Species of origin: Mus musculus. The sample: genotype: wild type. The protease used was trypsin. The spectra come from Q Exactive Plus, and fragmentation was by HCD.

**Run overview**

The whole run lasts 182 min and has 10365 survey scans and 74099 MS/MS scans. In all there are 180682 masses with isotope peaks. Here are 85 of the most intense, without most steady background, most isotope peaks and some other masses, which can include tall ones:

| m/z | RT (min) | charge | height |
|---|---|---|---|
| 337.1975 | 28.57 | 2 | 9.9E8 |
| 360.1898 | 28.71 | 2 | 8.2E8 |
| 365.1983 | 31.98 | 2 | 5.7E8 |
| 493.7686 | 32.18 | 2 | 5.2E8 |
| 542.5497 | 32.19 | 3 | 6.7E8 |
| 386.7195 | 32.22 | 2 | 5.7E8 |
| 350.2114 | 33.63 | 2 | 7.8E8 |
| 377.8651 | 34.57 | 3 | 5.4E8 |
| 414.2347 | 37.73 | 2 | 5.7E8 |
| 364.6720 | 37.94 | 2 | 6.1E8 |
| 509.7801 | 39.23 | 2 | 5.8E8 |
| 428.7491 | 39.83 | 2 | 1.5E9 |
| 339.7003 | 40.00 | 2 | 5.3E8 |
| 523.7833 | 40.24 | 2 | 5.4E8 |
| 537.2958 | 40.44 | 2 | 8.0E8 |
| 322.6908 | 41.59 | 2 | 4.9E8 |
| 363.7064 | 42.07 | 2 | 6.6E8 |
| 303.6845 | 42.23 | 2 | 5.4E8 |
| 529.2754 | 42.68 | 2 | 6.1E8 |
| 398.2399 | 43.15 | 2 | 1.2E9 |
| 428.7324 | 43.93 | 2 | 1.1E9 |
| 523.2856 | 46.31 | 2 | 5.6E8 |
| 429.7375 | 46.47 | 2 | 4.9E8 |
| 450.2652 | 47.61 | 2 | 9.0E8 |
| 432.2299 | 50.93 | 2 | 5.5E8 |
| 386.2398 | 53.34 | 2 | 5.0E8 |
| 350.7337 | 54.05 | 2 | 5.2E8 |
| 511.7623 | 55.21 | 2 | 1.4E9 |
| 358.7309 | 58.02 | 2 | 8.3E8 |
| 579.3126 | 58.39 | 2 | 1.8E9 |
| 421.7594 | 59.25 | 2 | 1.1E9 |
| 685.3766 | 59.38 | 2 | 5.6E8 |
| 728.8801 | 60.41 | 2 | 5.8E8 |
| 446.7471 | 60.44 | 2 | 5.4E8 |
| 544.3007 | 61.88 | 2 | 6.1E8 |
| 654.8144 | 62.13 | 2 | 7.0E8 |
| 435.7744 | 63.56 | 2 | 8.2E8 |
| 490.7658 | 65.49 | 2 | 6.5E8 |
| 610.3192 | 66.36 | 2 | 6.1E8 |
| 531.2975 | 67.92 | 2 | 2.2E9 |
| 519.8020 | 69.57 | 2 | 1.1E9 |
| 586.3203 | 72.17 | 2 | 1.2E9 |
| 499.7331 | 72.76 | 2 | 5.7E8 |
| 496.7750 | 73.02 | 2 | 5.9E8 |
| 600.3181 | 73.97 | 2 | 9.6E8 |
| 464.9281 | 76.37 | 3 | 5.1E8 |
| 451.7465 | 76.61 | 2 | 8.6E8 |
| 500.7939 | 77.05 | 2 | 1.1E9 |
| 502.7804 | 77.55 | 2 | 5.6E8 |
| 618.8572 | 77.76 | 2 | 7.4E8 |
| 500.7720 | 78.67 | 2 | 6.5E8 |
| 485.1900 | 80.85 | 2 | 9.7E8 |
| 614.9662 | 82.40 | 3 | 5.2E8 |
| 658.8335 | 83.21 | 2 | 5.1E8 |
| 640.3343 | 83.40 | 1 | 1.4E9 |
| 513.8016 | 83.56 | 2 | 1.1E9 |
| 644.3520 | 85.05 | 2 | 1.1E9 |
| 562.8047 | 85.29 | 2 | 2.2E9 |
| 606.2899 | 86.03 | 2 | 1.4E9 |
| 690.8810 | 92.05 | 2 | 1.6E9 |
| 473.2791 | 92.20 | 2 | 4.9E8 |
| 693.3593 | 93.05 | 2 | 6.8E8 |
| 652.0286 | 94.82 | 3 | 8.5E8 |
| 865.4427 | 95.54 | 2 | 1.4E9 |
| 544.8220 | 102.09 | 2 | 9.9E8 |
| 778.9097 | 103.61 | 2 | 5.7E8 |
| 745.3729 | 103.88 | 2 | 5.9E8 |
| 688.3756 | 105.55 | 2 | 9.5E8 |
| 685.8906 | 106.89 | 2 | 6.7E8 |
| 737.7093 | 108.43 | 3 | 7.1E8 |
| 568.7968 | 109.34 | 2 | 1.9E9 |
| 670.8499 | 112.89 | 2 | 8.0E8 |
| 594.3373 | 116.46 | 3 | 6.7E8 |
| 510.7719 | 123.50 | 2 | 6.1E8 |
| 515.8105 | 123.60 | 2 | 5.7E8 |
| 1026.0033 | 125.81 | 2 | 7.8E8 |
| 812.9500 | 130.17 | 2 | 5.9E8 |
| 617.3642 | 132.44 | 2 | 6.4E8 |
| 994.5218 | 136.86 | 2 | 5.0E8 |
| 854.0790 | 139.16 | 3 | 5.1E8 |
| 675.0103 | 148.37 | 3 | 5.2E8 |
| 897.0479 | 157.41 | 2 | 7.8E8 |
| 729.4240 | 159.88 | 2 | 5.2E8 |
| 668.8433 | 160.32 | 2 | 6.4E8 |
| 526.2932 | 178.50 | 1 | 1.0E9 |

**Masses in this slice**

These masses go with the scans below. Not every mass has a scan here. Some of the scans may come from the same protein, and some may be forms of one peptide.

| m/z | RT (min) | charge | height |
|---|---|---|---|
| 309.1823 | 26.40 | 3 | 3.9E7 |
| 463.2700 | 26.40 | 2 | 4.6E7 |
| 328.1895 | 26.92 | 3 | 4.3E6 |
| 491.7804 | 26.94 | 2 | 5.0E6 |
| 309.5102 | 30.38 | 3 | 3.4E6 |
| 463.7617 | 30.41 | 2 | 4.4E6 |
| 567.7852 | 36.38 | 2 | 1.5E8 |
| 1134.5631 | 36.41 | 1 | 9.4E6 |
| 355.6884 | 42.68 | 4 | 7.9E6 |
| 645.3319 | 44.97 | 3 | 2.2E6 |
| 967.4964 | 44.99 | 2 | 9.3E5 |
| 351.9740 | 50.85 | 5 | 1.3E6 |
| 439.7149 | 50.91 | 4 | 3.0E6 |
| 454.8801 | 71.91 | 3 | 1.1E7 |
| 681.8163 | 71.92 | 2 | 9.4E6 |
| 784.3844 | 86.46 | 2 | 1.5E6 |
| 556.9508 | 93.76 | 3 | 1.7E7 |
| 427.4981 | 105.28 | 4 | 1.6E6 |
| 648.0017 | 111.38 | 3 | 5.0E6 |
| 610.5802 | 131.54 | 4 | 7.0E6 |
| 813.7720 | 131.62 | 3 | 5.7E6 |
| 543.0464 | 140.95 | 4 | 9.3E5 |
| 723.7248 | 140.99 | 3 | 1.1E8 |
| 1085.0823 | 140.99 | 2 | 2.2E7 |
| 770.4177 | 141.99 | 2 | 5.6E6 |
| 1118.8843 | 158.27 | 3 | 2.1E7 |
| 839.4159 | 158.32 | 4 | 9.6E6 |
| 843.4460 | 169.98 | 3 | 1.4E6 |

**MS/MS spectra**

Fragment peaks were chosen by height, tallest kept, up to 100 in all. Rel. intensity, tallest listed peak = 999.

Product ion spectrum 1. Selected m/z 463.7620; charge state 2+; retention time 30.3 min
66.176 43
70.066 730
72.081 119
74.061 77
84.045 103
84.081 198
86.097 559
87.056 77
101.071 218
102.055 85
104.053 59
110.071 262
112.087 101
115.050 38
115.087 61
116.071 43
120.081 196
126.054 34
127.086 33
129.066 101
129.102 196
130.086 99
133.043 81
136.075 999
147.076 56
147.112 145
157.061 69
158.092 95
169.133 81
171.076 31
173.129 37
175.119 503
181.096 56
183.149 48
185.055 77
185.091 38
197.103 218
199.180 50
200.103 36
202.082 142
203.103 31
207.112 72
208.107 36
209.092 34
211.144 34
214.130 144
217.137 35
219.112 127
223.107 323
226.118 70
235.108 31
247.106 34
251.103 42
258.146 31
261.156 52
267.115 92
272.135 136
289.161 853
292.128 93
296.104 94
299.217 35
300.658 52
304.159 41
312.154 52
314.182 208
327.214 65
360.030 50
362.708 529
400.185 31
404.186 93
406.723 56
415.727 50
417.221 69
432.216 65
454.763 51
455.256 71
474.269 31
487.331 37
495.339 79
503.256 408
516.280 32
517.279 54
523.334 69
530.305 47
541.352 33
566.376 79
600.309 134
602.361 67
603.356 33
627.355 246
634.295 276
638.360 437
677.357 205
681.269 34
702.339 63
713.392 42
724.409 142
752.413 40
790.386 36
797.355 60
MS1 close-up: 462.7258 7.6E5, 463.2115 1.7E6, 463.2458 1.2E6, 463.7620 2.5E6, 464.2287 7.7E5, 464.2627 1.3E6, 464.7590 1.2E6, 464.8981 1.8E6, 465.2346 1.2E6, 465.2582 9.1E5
Likeliest peptide: GRIPVN(deam)NR
P(correct): 99%
Source protein: Dihydrolipoyl dehydrogenase, mitochondrial (Dld, O08749)
Labelled peaks:
ion	m/z
P immonium	70.066
V immonium	72.081
L/I immonium	86.097
N immonium	87.056
R-NH3 immonium	112.087
y_1-NH3	158.092
y_1	175.119
b_2-NH3	197.103
b_2	214.130
y_2-NH3	272.135
y_2	289.161
a_3	299.217
y_5²⁺	300.658
internal PVN(deam)	312.154
b_3	327.214
y_3	404.186
a_5	495.339
y_4	503.256
b_5	523.334
y_5	600.309
b_6	638.360
y_6	713.392

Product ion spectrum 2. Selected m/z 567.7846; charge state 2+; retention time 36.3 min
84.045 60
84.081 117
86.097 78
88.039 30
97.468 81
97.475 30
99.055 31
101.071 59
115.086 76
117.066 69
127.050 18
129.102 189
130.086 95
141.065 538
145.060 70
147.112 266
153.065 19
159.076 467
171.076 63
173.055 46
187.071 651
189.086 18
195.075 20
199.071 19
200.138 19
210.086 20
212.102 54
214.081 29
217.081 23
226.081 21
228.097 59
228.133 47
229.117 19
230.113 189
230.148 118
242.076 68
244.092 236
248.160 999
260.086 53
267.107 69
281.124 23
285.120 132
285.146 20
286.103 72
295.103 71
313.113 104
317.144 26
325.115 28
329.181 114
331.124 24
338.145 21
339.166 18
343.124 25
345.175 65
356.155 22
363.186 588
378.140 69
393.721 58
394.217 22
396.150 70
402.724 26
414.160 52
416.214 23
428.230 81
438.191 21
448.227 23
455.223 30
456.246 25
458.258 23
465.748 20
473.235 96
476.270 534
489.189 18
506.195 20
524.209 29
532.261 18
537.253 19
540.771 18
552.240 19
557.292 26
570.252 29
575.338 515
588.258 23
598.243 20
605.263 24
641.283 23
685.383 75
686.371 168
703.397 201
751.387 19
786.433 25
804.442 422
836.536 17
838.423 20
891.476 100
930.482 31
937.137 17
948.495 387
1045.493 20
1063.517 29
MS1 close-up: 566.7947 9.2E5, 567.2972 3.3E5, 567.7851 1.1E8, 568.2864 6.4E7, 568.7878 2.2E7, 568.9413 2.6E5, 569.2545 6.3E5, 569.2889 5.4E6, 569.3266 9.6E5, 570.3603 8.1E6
Likeliest peptide: ADGSTQVIDTK
P(correct): 99%
Source protein: Dihydrolipoyl dehydrogenase, mitochondrial (Dld, O08749)
Labelled peaks:
ion	m/z
Q-NH3 immonium	84.045
K-NH3 immonium	84.081
L/I immonium	86.097
D immonium	88.039
Q immonium	101.071
internal GS-CO	117.066
internal GS-H2O	127.050
y_1-H2O	129.102
y_1-NH3	130.086
internal GS	145.060
y_1	147.112
a_2	159.076
internal ST-H2O	171.076
internal DG	173.055
b_2	187.071
internal ST	189.086
internal DT-H2O	199.071
internal QV-CO	200.138
internal TQ-H2O	212.102
internal DT	217.081
b_3-H2O	226.081
internal QV	228.133
internal ID	229.117
internal TQ	230.113
y_2-H2O	230.148
internal DGS-H2O	242.076
b_3	244.092
y_2	248.160
internal DGS	260.086
b_4-H2O	313.113
internal STQ	317.144
internal TQV	329.181
b_4	331.124
y_3-H2O	345.175
y_3	363.186
y_7-H2O²⁺	393.721
y_7²⁺	402.724
b_5-H2O	414.160
internal STQV	416.214
internal QVID	456.246
y_4-H2O	458.258
y_9-H2O²⁺	465.748
y_4	476.270
y_10²⁺	532.261
y_5	575.338
b_7-H2O	641.283
y_6-H2O	685.383
y_6-NH3	686.371
y_6	703.397
y_7-H2O	786.433
y_7	804.442
y_8	891.476
y_9-H2O	930.482
y_9	948.495
y_10	1063.517

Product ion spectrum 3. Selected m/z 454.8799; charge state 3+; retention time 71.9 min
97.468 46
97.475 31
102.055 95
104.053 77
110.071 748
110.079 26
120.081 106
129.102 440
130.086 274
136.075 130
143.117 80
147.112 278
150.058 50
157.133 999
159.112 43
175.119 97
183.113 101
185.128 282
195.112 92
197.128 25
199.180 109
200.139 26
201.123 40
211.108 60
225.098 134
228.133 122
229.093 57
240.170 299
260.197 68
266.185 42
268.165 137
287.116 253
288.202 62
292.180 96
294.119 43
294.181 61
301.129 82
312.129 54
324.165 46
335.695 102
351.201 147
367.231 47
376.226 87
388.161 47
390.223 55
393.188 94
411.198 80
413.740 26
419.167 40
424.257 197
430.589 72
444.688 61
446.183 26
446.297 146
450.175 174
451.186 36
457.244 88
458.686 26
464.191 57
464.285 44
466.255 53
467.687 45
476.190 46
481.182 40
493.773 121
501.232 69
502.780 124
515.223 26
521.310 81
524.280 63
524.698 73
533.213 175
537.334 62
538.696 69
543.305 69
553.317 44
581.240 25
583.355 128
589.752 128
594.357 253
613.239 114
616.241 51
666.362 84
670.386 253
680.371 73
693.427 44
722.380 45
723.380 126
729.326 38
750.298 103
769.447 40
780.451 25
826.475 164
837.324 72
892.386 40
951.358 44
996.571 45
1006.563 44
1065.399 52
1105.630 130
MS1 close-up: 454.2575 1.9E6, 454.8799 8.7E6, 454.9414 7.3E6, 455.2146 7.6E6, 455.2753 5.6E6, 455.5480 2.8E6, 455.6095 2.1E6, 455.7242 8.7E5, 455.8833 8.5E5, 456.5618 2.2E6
Likeliest peptide: ALLNNSHYYHM
P(correct): 99%
Source protein: Dihydrolipoyl dehydrogenase, mitochondrial (Dld, O08749)
Labelled peaks:
ion	m/z
M immonium	104.053
H immonium	110.071
Y immonium	136.075
y_1	150.058
a_2	157.133
b_2	185.128
y_2	287.116
internal SHY	388.161
y_6²⁺	419.167
y_3	450.175
internal HYY	464.191
y_7-NH3²⁺	467.687
y_7²⁺	476.190
y_8-NH3²⁺	524.698
y_8²⁺	533.213
y_9-NH3²⁺	581.240
y_9²⁺	589.752
y_4	613.239
y_5	750.298
y_6	837.324
y_7	951.358
y_8	1065.399

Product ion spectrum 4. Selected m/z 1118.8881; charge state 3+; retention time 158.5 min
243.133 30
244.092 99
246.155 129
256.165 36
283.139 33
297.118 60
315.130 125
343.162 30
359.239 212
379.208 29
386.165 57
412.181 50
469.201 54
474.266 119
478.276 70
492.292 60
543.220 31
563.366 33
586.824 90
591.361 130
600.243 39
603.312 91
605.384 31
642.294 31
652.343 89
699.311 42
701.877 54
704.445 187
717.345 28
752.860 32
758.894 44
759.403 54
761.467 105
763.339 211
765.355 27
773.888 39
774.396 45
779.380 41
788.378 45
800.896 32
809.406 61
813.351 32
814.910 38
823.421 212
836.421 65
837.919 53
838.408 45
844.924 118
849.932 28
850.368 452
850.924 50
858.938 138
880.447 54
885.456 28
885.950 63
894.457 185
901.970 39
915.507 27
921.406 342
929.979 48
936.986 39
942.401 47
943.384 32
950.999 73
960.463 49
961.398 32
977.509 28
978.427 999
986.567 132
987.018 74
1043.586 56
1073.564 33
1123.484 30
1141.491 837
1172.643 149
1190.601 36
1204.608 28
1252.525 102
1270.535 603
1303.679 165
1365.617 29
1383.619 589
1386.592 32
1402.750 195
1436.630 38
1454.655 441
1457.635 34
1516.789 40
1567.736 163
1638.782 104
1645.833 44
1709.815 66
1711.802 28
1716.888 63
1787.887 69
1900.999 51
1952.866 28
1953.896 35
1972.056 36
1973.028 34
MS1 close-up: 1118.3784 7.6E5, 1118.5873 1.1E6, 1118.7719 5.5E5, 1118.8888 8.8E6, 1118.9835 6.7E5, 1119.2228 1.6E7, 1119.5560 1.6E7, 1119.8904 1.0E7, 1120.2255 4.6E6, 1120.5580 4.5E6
Likeliest peptide: VLGAHILGPGAGEMVNEAALALEYGASC(cam)EDIAR
P(correct): 99%
Source protein: Dihydrolipoyl dehydrogenase, mitochondrial (Dld, O08749)
Labelled peaks:
ion	m/z
internal LE	243.133
internal NE	244.092
y_2	246.155
internal AAL	256.165
internal GPGA	283.139
internal NEA-H2O	297.118
internal NEA	315.130
internal VNE	343.162
y_3	359.239
internal LGAH	379.208
internal NEAA	386.165
internal PGAGE	412.181
y_4	474.266
b_5	478.276
internal PGAGEM	543.220
a_6	563.366
b_13²⁺	586.824
b_6	591.361
y_5	603.312
b_14²⁺	652.343
b_15²⁺	701.877
b_7	704.445
b_16²⁺	758.894
b_8	761.467
y_6	763.339
b_17-NH3²⁺	814.910
b_17²⁺	823.421
b_18-H2O²⁺	849.932
y_7	850.368
b_18²⁺	858.938
b_19-H2O²⁺	885.456
b_19-NH3²⁺	885.950
b_19²⁺	894.457
y_8	921.406
b_20²⁺	950.999
y_9-NH3	961.398
b_21-H2O²⁺	977.509
y_9	978.427
b_11	986.567
y_10-H2O	1123.484
y_10	1141.491
b_13	1172.643
y_11-H2O	1252.525
y_11	1270.535
b_14	1303.679
y_12-H2O	1365.617
y_12	1383.619
b_15	1402.750
y_13	1454.655
b_16	1516.789
y_14	1567.736
y_15	1638.782
b_17	1645.833
y_16	1709.815
b_20	1900.999

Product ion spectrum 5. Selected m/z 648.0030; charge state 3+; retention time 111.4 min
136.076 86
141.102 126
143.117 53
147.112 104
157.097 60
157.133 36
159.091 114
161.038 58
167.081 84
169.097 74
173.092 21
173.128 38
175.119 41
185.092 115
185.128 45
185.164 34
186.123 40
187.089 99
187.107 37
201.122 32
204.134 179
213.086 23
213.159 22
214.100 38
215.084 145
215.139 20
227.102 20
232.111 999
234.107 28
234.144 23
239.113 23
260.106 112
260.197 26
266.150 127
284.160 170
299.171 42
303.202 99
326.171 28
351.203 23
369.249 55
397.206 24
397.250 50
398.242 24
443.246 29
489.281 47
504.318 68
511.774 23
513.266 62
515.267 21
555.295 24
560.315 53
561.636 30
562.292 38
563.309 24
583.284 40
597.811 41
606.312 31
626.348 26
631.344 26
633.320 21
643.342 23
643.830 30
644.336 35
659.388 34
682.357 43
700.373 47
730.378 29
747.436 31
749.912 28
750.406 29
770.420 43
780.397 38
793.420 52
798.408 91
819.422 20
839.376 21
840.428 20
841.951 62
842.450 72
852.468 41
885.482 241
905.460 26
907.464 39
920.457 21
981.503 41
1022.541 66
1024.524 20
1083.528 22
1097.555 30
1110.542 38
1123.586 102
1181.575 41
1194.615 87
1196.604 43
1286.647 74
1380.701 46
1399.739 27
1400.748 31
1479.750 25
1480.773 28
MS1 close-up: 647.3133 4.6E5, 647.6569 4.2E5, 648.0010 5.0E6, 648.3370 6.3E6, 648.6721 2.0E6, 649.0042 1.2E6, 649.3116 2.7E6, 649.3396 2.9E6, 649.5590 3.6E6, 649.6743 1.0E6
Likeliest peptide: C(cam)VPSVIYTHPEVAWVGK
P(correct): 99%
Source protein: Dihydrolipoyl dehydrogenase, mitochondrial (Dld, O08749)
Labelled peaks:
ion	m/z
Y immonium	136.076
y_1	147.112
internal VG	157.097
W immonium	159.091
internal PS-H2O	167.081
internal PS	185.092
internal VI-CO	185.164
y_2-H2O	186.123
y_2-NH3	187.107
y_2	204.134
internal VI	213.159
internal PE	227.102
a_2	232.111
internal TH	239.113
b_2	260.106
internal VPS-H2O	266.150
internal VPS	284.160
y_3	303.202
internal PEV	326.171
internal PEVA	397.206
y_8²⁺	443.246
y_4	489.281
y_9²⁺	511.774
y_5	560.315
y_15³⁺	561.636
y_10²⁺	562.292
internal PEVAW	583.284
y_11²⁺	643.830
y_11²⁺ M+1	644.336
y_6	659.388
internal PEVAWV	682.357
y_12²⁺	700.373
y_13²⁺	749.912
y_7-H2O	770.420
y_14²⁺	793.420
y_15²⁺	841.951
y_15²⁺ M+1	842.450
y_8	885.482
b_8	920.457
y_9	1022.541
y_10	1123.586
y_11	1286.647
y_12	1399.739
y_12 M+1	1400.748

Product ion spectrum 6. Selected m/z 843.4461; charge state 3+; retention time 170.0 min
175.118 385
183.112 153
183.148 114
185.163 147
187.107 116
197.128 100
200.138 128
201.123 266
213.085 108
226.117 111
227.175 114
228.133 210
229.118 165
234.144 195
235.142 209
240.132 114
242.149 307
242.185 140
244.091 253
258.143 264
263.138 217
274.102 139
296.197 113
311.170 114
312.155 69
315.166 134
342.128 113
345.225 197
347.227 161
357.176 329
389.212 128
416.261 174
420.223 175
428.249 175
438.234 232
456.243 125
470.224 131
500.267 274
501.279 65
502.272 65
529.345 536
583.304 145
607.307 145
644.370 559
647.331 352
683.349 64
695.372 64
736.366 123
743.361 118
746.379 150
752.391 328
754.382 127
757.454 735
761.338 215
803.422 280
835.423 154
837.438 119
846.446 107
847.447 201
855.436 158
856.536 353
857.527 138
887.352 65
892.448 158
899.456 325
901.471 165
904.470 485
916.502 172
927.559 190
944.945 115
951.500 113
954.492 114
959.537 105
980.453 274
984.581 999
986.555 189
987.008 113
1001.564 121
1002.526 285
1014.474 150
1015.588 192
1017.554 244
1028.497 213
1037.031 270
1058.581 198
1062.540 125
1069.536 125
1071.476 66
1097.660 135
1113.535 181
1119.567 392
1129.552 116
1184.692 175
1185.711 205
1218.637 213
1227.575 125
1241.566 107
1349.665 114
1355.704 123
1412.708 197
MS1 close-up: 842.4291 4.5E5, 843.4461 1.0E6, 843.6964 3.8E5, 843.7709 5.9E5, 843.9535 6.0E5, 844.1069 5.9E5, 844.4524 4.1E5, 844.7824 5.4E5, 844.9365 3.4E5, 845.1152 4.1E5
Likeliest peptide: LGADVTAVEFLGHVGGIGIDMEISK
P(correct): 90%
Source protein: Dihydrolipoyl dehydrogenase, mitochondrial (Dld, O08749)
Labelled peaks:
ion	m/z
y_2	234.144
b_3	242.149
y_3	347.227
b_4	357.176
a_5	428.249
b_5-H2O	438.234
b_5	456.243
y_5	607.307
y_7	835.423
precursor-H2O³⁺	837.438
b_18²⁺	847.447
y_8	892.448
y_17²⁺	901.471
y_20²⁺	1037.031
y_10	1062.540
y_11	1119.567
y_12	1218.637
y_13	1355.704
y_14	1412.708

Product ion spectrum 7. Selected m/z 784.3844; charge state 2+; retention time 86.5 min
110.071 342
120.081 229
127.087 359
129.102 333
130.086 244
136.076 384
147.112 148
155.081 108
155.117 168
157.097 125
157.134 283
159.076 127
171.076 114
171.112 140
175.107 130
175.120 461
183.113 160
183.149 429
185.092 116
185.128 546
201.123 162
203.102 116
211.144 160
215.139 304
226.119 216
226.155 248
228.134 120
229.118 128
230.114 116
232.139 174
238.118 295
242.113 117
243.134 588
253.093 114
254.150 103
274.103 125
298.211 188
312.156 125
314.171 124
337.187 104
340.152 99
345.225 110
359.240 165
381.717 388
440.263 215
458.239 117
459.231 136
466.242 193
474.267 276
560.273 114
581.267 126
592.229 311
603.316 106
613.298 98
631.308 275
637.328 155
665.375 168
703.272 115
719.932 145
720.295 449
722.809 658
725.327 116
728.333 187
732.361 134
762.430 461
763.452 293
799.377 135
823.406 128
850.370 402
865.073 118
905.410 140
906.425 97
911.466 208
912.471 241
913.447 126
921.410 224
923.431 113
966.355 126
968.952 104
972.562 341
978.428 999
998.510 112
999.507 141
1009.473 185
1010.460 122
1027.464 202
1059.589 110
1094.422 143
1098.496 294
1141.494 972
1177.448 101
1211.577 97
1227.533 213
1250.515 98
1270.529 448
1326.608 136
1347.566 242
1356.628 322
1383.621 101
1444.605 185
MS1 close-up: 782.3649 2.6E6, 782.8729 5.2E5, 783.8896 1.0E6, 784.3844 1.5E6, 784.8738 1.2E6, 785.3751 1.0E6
Relative to scan 4, this peptide measures about 1786.89 Da lighter. The peaks in common include scan 4's y_4, y_5, y_7, y_8, y_9, y_10, y_11 and y_12.
Likeliest peptide: LALEYGASC(cam)EDIAR
P(correct): 90%
Source protein: Dihydrolipoyl dehydrogenase, mitochondrial (Dld, O08749)
Labelled peaks:
ion	m/z
Y immonium	136.076
a_2	157.134
y_1	175.120
b_2	185.128
b_3	298.211
internal ALE	314.171
y_3	359.240
y_4	474.267
y_5	603.316
y_7	850.370
y_8	921.410
y_9	978.428
y_10	1141.494
y_11	1270.529
y_12	1383.621

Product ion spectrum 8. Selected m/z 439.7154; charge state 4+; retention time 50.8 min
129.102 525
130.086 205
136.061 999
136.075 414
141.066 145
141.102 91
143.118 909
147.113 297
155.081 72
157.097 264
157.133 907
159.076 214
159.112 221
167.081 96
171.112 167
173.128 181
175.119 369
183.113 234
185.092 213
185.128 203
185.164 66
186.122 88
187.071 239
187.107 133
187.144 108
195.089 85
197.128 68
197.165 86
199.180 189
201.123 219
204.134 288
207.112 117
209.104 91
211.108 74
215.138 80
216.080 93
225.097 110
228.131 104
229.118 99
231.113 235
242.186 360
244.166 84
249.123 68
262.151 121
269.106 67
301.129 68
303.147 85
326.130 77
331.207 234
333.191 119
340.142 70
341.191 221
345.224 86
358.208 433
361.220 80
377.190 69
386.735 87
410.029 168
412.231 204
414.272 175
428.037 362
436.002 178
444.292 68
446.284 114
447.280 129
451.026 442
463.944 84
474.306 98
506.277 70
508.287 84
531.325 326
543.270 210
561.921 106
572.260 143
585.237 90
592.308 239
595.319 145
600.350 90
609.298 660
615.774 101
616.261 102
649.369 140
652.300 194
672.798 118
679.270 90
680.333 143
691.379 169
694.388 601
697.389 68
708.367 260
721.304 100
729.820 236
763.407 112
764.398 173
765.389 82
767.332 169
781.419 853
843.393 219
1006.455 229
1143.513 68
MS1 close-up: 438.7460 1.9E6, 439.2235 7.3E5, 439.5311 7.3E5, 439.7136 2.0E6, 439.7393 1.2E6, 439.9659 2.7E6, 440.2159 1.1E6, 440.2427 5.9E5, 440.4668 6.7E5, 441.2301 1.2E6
Compared with scan 3, the neutral mass is about 393.21 Da heavier. Shared peaks include that scan's b_2. Moved by the same mass: that scan's y_1 to 543.270 (y_5 here), y_2 to 680.333 (y_6 here), y_3 to 843.393 (y_7 here), y_4 to 1006.455 (y_8 here), y_5 to 1143.513 (y_9 here).
Likeliest peptide: ALLNNSHYYHMAHGK
P(correct): 99%
Source protein: Dihydrolipoyl dehydrogenase, mitochondrial (Dld, O08749)
Labelled peaks:
ion	m/z
y_1-H2O	129.102
y_1-NH3	130.086
Y immonium	136.075
y_1	147.113
a_2	157.133
b_2	185.128
y_2-H2O	186.122
y_2-NH3	187.107
y_2	204.134
internal HMA	340.142
y_3	341.191
y_4	412.231
b_5-H2O	508.287
y_5	543.270
y_9²⁺	572.260
b_6-H2O	595.319
y_10²⁺	615.774
y_11²⁺	672.798
y_6	680.333
y_12-NH3²⁺	721.304
y_12²⁺	729.820
y_7	843.393
y_8	1006.455
y_9	1143.513

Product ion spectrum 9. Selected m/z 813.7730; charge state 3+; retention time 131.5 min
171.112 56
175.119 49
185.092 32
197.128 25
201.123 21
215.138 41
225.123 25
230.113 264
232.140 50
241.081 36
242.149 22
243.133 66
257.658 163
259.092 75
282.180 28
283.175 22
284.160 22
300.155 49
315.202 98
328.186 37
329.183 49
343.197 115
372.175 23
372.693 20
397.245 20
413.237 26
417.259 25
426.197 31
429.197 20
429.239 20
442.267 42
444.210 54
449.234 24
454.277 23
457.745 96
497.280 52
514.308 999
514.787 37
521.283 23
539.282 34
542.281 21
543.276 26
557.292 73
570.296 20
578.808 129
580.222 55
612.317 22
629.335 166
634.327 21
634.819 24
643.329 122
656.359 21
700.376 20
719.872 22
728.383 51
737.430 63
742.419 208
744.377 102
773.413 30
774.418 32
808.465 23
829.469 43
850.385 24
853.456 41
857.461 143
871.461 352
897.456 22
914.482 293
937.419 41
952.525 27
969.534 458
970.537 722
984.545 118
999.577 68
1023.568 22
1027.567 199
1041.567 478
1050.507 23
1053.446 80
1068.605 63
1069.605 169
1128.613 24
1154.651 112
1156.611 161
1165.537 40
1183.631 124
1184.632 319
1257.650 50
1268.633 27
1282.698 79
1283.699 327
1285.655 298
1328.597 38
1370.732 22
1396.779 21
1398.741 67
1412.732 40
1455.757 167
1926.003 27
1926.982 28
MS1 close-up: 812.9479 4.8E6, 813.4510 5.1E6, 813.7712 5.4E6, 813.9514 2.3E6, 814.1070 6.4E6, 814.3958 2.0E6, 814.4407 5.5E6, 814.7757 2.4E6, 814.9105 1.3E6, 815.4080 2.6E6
Likeliest peptide: RPFTQNLGLEELGIELDPK(cam)GR
P(correct): 90%
Source protein: Dihydrolipoyl dehydrogenase, mitochondrial (Dld, O08749)
Labelled peaks:
ion	m/z
internal LG	171.112
y_1	175.119
internal LE-CO	215.138
internal LE-H2O	225.123
internal TQ	230.113
y_2	232.140
internal EE-H2O	241.081
internal LE	243.133
y_4²⁺	257.658
internal EE	259.092
internal PK(cam)	283.175
internal GLE	300.155
internal LEE	372.175
b_6²⁺	372.693
internal LGLE	413.237
y_3	417.259
internal GLEE	429.197
b_8-NH3²⁺	449.234
b_8²⁺	457.745
y_4-NH3	497.280
y_4	514.308
y_9²⁺	521.283
b_10-NH3²⁺	570.296
b_10²⁺	578.808
y_5	629.335
b_11-H2O²⁺	634.327
b_11-NH3²⁺	634.819
b_11²⁺	643.329
b_13-NH3²⁺	719.872
b_13²⁺	728.383
y_6	742.419
b_6	744.377
a_7	829.469
y_7-H2O	853.456
b_7	857.461
y_7	871.461
b_8-NH3	897.456
b_8	914.482
y_8	984.545
a_9	999.577
b_9	1027.567
y_9	1041.567
a_10	1128.613
y_10	1154.651
b_10	1156.611
a_11	1257.650
b_11-NH3	1268.633
y_11	1283.699
b_11	1285.655
a_12	1370.732
b_12	1398.741
y_12	1412.732
b_13	1455.757
b_17	1926.003

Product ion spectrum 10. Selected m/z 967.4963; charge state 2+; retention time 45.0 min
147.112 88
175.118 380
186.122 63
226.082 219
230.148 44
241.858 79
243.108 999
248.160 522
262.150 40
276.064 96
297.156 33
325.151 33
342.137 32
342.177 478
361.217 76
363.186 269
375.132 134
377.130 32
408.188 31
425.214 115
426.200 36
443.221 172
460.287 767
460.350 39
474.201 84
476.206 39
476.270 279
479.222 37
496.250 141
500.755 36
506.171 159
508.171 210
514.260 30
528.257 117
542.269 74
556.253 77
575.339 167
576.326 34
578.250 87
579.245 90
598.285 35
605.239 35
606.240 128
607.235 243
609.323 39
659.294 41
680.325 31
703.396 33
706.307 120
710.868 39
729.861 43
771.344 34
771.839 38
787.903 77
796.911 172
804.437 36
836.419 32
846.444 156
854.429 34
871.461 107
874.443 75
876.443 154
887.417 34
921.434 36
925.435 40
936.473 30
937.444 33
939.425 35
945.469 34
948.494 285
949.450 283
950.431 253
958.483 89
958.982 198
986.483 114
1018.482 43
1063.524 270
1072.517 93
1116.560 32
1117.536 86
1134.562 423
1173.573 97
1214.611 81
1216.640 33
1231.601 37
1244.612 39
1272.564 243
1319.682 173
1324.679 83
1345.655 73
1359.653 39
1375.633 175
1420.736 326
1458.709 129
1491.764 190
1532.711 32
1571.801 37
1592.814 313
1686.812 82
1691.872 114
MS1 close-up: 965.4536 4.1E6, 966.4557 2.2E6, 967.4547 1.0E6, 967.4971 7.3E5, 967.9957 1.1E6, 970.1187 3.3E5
Against scan 2, the neutral mass is about 799.42 Da heavier. Recurring here: scan 2's y_2, y_3, y_4, y_5, y_6, y_7, y_9 and y_10. Moved by the same mass: scan 2's b_2 to 986.483 (b_9 here).
Likeliest peptide: NQVTATK(cam)ADGSTQVIDTK
P(correct): 90%
Source protein: Dihydrolipoyl dehydrogenase, mitochondrial (Dld, O08749)
Labelled peaks:
ion	m/z
y_1	147.112
b_2-NH3	226.082
y_2-H2O	230.148
b_2	243.108
y_2	248.160
b_3-NH3	325.151
b_3	342.177
y_3	363.186
b_4-H2O	425.214
b_4-NH3	426.200
b_4	443.221
y_4	476.270
b_5-H2O	496.250
b_5	514.260
y_5	575.339
b_6-NH3	598.285
b_13²⁺	680.325
y_6	703.396
y_13²⁺	710.868
b_14²⁺	729.861
y_15-H2O²⁺	787.903
y_15²⁺	796.911
y_7	804.437
y_16²⁺	846.444
b_8-NH3	854.429
b_8	871.461
y_8-NH3	874.443
y_9	948.494
precursor-H2O²⁺	958.483
precursor-NH3²⁺	958.982
b_9	986.483
y_10	1063.524
y_11-H2O	1116.560
y_11-NH3	1117.536
y_11	1134.562
b_12	1231.601
y_12	1319.682
b_13	1359.653
y_13	1420.736
b_14	1458.709
y_14	1491.764
b_15	1571.801
y_15	1592.814
b_16	1686.812
y_16	1691.872

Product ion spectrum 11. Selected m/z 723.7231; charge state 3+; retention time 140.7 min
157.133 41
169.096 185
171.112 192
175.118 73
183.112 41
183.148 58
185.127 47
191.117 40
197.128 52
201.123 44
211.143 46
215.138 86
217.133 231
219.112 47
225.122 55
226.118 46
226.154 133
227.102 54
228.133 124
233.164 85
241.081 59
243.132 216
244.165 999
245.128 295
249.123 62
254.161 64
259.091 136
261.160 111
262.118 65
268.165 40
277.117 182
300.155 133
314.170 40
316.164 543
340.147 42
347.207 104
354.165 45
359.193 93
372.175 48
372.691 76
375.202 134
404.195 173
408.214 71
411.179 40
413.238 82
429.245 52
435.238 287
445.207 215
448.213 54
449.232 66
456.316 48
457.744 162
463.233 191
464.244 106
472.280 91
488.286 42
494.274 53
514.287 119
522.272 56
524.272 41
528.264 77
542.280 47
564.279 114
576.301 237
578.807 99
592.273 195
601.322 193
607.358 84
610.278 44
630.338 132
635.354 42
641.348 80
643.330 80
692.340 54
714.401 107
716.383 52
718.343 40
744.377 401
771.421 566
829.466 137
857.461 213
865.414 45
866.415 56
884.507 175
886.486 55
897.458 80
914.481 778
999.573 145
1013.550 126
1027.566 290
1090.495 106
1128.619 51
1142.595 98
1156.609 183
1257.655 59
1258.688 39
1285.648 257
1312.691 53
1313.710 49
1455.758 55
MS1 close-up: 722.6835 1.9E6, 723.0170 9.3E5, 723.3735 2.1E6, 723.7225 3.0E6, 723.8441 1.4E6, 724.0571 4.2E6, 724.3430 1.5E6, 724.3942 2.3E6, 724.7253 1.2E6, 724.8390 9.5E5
Compared with scan 9, this peptide measures about 270.15 Da lighter. Shared peaks include scan 9's b_8, b_8²⁺, b_9, b_10, b_10²⁺, b_11, b_11²⁺ and b_13. Shifted by that mass: scan 9's y_4 to 244.165 (y_2 here), y_5 to 359.193 (y_3 here), y_6 to 472.280 (y_4 here), y_7 to 601.322 (y_5 here), y_8 to 714.401 (y_6 here).
Likeliest peptide: RPFTQNLGLEELGIELDPK
P(correct): 99%
Source protein: Dihydrolipoyl dehydrogenase, mitochondrial (Dld, O08749)
Labelled peaks:
ion	m/z
internal LG	171.112
internal PF-CO	217.133
y_2-H2O	226.154
internal NL	228.133
internal EE-H2O	241.081
b_4-NH3²⁺	243.132
y_2	244.165
internal PF	245.128
internal FT	249.123
b_2	254.161
internal EE	259.091
internal GLE	300.155
internal LEE-H2O	354.165
y_3	359.193
internal LEE	372.175
b_6²⁺	372.691
internal LGLE	413.238
b_8-NH3²⁺	449.232
b_8²⁺	457.744
y_4	472.280
b_9²⁺	514.287
b_10²⁺	578.807
y_5	601.322
b_5	630.338
b_11²⁺	643.330
y_6	714.401
a_6	716.383
b_6	744.377
y_7	771.421
a_7	829.466
b_7	857.461
y_8	884.507
a_8	886.486
b_8-NH3	897.458
b_8	914.481
a_9	999.573
y_9	1013.550
b_9	1027.566
a_10	1128.619
y_10	1142.595
b_10	1156.609
a_11	1257.655
b_11	1285.648
y_12	1312.691
b_13	1455.758

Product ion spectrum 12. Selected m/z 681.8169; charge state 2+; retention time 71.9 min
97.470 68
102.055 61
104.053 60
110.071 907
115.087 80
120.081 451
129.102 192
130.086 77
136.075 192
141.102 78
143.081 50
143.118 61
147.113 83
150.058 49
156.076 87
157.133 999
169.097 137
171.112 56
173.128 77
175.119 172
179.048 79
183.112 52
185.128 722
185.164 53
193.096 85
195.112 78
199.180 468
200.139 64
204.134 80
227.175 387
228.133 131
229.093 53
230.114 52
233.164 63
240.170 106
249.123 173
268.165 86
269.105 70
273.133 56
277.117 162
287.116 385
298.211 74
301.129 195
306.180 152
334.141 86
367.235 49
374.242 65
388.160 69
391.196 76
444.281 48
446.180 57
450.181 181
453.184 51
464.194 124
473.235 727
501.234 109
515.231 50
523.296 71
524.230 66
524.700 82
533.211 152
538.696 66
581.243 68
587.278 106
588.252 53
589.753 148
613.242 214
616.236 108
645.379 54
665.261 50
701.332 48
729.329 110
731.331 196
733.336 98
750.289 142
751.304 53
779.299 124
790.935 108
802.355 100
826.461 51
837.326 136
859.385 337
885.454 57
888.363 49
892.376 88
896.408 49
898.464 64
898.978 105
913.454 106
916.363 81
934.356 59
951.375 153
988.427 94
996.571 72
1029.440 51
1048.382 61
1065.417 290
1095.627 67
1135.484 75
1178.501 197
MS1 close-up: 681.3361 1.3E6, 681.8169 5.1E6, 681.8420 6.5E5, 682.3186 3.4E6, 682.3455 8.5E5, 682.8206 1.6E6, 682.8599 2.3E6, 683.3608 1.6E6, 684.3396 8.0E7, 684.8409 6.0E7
The same neutral mass as scan 3, at another charge and at about the same time. Shared peaks include that scan's y_2, y_3, y_4, y_6, y_7, y_8, y_8²⁺ and y_9²⁺.
Likeliest peptide: ALLNNSHYYHM
P(correct): 99%
Source protein: Dihydrolipoyl dehydrogenase, mitochondrial (Dld, O08749)
Labelled peaks:
ion	m/z
M immonium	104.053
H immonium	110.071
Y immonium	136.075
y_1	150.058
a_2	157.133
b_2	185.128
y_2-H2O	269.105
y_2	287.116
b_3	298.211
internal SHY	388.160
y_3	450.181
internal NNSH	453.184
internal HYY	464.194
y_8-NH3²⁺	524.700
y_8²⁺	533.211
y_9-NH3²⁺	581.243
y_9²⁺	589.753
y_4	613.242
y_6	837.326
a_8	885.454
b_8	913.454
y_7-NH3	934.356
y_7	951.375
y_8-NH3	1048.382
y_8	1065.417
y_9	1178.501

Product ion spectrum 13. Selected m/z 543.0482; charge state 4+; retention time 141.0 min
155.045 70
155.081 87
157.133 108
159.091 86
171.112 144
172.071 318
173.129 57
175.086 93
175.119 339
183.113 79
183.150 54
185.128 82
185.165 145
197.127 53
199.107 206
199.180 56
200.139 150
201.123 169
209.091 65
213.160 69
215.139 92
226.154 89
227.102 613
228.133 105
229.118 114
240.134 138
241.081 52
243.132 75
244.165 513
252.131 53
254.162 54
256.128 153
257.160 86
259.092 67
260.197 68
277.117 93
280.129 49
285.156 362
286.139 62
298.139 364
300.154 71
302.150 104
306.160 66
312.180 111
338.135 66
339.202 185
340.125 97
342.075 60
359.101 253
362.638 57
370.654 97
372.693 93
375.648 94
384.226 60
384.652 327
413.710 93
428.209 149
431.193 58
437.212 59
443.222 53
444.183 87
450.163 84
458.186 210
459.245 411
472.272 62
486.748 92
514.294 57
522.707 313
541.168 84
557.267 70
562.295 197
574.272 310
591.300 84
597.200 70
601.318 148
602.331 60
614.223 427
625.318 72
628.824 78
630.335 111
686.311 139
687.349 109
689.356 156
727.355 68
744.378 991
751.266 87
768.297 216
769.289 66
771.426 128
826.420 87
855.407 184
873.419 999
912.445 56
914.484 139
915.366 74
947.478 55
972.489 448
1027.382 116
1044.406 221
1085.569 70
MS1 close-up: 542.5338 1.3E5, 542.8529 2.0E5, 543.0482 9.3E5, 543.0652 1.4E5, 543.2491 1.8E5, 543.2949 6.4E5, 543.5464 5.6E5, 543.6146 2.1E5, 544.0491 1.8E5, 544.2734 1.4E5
The same neutral mass as scan 11, at another charge and at about the same time. Shared peaks include that scan's b_5, b_6, b_6²⁺, b_8, y_2, y_4, y_5 and y_7.
Likeliest peptide: RPFTQNLGLEELGIELDPK
P(correct): 90%
Source protein: Dihydrolipoyl dehydrogenase, mitochondrial (Dld, O08749)
Labelled peaks:
ion	m/z
y_2-H2O	226.154
b_4-NH3²⁺	243.132
y_2	244.165
b_2	254.162
b_6²⁺	372.693
y_4	472.272
y_5	601.318
b_5	630.335
b_6-NH3	727.355
b_6	744.378
y_7	771.426
b_8	914.484

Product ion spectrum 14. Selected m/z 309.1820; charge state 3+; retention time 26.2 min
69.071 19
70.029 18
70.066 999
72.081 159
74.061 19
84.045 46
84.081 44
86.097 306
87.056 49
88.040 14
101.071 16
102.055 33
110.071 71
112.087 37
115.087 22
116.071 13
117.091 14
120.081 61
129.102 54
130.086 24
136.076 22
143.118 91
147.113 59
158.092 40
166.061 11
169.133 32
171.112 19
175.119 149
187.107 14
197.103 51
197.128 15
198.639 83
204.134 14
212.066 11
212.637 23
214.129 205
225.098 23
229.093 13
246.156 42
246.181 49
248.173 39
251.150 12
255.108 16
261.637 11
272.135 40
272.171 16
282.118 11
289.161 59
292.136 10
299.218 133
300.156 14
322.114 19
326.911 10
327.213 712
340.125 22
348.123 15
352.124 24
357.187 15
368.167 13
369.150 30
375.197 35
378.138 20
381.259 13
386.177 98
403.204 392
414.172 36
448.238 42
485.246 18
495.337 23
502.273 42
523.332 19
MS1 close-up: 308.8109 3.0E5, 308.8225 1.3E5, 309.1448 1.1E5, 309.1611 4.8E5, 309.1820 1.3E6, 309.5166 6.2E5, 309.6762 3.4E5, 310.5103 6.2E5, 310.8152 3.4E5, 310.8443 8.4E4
Relative to scan 1, this peptide measures about 0.99 Da lighter. The peaks in common include scan 1's b_2, b_3, b_5, y_1 and y_2. Moved by the same mass: scan 1's y_3 to 403.204, y_4 to 502.273.
Likeliest peptide: GRIPVNNR
P(correct): 99%
Source protein: Dihydrolipoyl dehydrogenase, mitochondrial (Dld, O08749)
Labelled peaks:
ion	m/z
P immonium	70.066
V immonium	72.081
L/I immonium	86.097
N immonium	87.056
R-NH3 immonium	112.087
y_1-NH3	158.092
internal PV-CO	169.133
y_1	175.119
b_2-NH3	197.103
internal PV	197.128
b_4²⁺	212.637
b_2	214.129
internal NN	229.093
y_2-NH3	272.135
y_2	289.161
a_3	299.218
b_3	327.213
y_3-NH3	386.177
y_3	403.204
y_4-NH3	485.246
a_5	495.337
y_4	502.273
b_5	523.332

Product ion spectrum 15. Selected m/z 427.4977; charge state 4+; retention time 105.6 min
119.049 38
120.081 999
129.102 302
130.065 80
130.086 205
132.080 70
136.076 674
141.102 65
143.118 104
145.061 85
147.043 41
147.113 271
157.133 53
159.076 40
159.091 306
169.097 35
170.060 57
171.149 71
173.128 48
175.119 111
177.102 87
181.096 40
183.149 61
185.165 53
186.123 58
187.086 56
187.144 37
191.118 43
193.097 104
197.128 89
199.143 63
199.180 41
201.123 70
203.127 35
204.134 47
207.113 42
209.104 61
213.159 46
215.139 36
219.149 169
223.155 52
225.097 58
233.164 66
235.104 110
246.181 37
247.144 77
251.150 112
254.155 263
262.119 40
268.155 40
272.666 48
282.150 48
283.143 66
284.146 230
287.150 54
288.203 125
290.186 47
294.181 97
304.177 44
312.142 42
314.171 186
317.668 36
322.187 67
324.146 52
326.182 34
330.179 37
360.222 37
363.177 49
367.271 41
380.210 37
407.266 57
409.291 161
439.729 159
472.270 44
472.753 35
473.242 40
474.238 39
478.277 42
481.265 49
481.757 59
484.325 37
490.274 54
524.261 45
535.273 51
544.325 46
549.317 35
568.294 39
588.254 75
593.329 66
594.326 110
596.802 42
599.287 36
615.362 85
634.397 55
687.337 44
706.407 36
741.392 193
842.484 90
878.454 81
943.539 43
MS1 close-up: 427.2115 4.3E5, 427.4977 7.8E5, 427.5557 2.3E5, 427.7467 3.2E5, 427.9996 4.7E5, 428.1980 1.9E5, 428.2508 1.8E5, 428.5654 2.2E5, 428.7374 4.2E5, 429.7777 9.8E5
Likeliest peptide: HSAVK(cam)ALTGGIAHLFK
P(correct): 45%
Also possible: (cam)-HSAVKALTGGIAHLFK (15%); H(cam)SAVKALTGGIAHLFK (5%)
These differ only in where the modification sits.
Source protein: Dihydrolipoyl dehydrogenase, mitochondrial (Dld, O08749), if the peptide is right
Labelled peaks under the best match:
ion	m/z
F immonium	120.081
y_1-H2O	129.102
y_1-NH3	130.086
y_1	147.113
y_3²⁺	204.134
b_2	225.097
y_4²⁺	272.666
b_5-NH3²⁺	282.150
y_2	294.181
b_6-NH3²⁺	317.668
internal IAH	322.187
b_6²⁺	326.182
y_3	407.266
y_9²⁺	472.270
b_10-H2O²⁺	481.265
b_10-NH3²⁺	481.757
b_10²⁺	490.274
y_4	544.325
y_5	615.362
y_8	842.484
y_9	943.539

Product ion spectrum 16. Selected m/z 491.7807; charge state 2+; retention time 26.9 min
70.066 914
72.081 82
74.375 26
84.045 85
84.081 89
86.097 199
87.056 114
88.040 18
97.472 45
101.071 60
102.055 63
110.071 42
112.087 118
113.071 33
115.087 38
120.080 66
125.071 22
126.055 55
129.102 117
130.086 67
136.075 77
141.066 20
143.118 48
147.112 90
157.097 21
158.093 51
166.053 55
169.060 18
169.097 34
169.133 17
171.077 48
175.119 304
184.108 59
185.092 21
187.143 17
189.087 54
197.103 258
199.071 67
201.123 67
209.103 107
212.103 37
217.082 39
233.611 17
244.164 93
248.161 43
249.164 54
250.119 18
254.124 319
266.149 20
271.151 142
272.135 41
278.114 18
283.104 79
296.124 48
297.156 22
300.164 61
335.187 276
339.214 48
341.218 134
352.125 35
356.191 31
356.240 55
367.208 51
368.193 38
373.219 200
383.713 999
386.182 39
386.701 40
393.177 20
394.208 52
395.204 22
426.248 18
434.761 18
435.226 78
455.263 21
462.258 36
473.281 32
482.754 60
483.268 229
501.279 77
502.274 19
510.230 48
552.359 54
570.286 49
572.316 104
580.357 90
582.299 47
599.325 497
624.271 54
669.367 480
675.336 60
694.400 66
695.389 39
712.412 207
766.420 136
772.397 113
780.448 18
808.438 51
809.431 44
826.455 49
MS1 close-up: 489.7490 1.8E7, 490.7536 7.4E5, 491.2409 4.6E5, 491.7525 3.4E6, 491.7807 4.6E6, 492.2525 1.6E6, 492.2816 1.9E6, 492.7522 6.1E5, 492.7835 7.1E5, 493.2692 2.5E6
Against scan 14, the neutral mass is about 57.02 Da heavier. The peaks in common include scan 14's y_1 and y_4. Shifted by that mass: that scan's b_2 to 271.151, b_5 to 580.357.
Likeliest peptide: (cam)-GRIPVNNR
P(correct): 85%
Source protein: Dihydrolipoyl dehydrogenase, mitochondrial (Dld, O08749)
Labelled peaks:
ion	m/z
P immonium	70.066
V immonium	72.081
L/I immonium	86.097
a_1	87.056
R-NH3 immonium	112.087
y_1-NH3	158.093
y_1	175.119
b_2-NH3	254.124
b_2	271.151
y_2-NH3	272.135
y_5²⁺	300.164
a_3	356.240
b_3-NH3	367.208
y_3-NH3	386.182
y_7-NH3²⁺	426.248
y_7²⁺	434.761
precursor-NH3²⁺	483.268
y_4	502.274
a_5	552.359
b_5	580.357
y_5-NH3	582.299
y_5	599.325
b_6	694.400
y_6-NH3	695.389
y_6	712.412
a_7	780.448
b_7	808.438

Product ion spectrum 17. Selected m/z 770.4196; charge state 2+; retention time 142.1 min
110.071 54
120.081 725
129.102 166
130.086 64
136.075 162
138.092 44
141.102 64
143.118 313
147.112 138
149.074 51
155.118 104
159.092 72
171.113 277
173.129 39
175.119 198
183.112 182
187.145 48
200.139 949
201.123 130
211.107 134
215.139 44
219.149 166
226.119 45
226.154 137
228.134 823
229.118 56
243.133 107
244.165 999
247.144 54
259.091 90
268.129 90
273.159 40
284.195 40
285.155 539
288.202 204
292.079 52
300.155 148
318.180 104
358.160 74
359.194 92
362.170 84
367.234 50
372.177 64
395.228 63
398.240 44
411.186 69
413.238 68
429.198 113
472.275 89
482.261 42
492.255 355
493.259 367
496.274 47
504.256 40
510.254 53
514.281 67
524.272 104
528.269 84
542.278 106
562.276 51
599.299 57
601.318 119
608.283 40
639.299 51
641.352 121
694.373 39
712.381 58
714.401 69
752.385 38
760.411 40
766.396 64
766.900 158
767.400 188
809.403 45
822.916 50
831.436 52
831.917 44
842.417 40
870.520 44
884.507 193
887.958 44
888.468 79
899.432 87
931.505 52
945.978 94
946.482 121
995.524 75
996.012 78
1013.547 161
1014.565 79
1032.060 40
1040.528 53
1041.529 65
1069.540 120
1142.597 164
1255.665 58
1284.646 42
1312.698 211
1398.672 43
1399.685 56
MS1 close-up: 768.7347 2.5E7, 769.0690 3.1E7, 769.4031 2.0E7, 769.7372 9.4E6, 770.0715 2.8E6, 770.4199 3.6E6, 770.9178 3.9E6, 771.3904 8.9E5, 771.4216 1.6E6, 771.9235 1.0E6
Compared with scan 11, this peptide measures about 629.32 Da lighter. The peaks in common include that scan's y_3, y_4, y_5, y_6, y_8, y_9, y_10 and y_12. Shifted by that mass: that scan's b_7 to 228.134 (b_2 here), b_8 to 285.155 (b_3 here), b_9 to 398.240 (b_4 here).
Likeliest peptide: NLGLEELGIELDPK
P(correct): 99%
Source protein: Dihydrolipoyl dehydrogenase, mitochondrial (Dld, O08749)
Labelled peaks:
ion	m/z
y_1-H2O	129.102
y_1-NH3	130.086
y_1	147.112
a_2	200.139
b_2-NH3	211.107
y_2-H2O	226.154
b_2	228.134
y_2	244.165
b_3-NH3	268.129
internal LGL	284.195
b_3	285.155
internal GLE	300.155
internal ELD	358.160
y_3	359.194
internal LEE	372.177
b_4	398.240
internal LGLE	413.238
internal GLEE	429.198
y_4	472.275
b_5-NH3	510.254
y_5	601.318
b_6-NH3	639.299
y_6	714.401
b_7-NH3	752.385
b_8-NH3	809.403
y_8	884.507
y_9	1013.547
y_10	1142.597
y_11	1255.665
y_12	1312.698

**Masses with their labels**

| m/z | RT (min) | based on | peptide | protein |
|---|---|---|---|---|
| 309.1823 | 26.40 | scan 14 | GRIPVNNR | Dld |
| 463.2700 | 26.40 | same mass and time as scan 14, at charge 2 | GRIPVNNR | Dld |
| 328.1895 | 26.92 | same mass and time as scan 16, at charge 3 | (cam)-GRIPVNNR | Dld |
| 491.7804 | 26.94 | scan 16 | (cam)-GRIPVNNR | Dld |
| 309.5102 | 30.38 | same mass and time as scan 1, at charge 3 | GRIPVN(deam)NR | Dld |
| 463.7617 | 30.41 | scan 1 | GRIPVN(deam)NR | Dld |
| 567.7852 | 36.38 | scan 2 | ADGSTQVIDTK | Dld |
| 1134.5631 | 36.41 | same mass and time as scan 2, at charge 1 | ADGSTQVIDTK | Dld |
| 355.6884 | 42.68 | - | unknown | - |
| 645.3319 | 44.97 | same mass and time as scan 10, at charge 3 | NQVTATK(cam)ADGSTQVIDTK | Dld |
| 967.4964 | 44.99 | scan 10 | NQVTATK(cam)ADGSTQVIDTK | Dld |
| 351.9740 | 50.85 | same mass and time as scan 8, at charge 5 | ALLNNSHYYHMAHGK | Dld |
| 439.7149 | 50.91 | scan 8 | ALLNNSHYYHMAHGK | Dld |
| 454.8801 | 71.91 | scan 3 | ALLNNSHYYHM | Dld |
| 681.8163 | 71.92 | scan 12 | ALLNNSHYYHM | Dld |
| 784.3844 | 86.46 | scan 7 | LALEYGASC(cam)EDIAR | Dld |
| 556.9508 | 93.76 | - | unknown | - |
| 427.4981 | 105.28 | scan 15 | HSAVK(cam)ALTGGIAHLFK (only a guess) | Dld, if the peptide is right |
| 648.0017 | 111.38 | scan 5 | C(cam)VPSVIYTHPEVAWVGK | Dld |
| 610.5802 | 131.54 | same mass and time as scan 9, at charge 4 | RPFTQNLGLEELGIELDPK(cam)GR | Dld |
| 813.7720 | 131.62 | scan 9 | RPFTQNLGLEELGIELDPK(cam)GR | Dld |
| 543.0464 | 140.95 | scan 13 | RPFTQNLGLEELGIELDPK | Dld |
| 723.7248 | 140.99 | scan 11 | RPFTQNLGLEELGIELDPK | Dld |
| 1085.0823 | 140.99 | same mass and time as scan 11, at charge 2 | RPFTQNLGLEELGIELDPK | Dld |
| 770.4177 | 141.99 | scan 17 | NLGLEELGIELDPK | Dld |
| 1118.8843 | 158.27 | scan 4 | VLGAHILGPGAGEMVNEAALALEYGASC(cam)EDIAR | Dld |
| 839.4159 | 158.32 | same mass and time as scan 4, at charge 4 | VLGAHILGPGAGEMVNEAALALEYGASC(cam)EDIAR | Dld |
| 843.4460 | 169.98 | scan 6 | LGADVTAVEFLGHVGGIGIDMEISK | Dld |

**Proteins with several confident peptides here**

- Scans 1, 2, 3, 4, 5, 6, 7, 8, 9, 10, 11, 12, 13, 14, 16 and 17: 12 peptides of Dihydrolipoyl dehydrogenase, mitochondrial (Dld, O08749). These scans cover residues 90-104, 160-177, 235-259, 316-342, 388-404 and 450-482 of its 509 residues. Scan 15 may belong here too.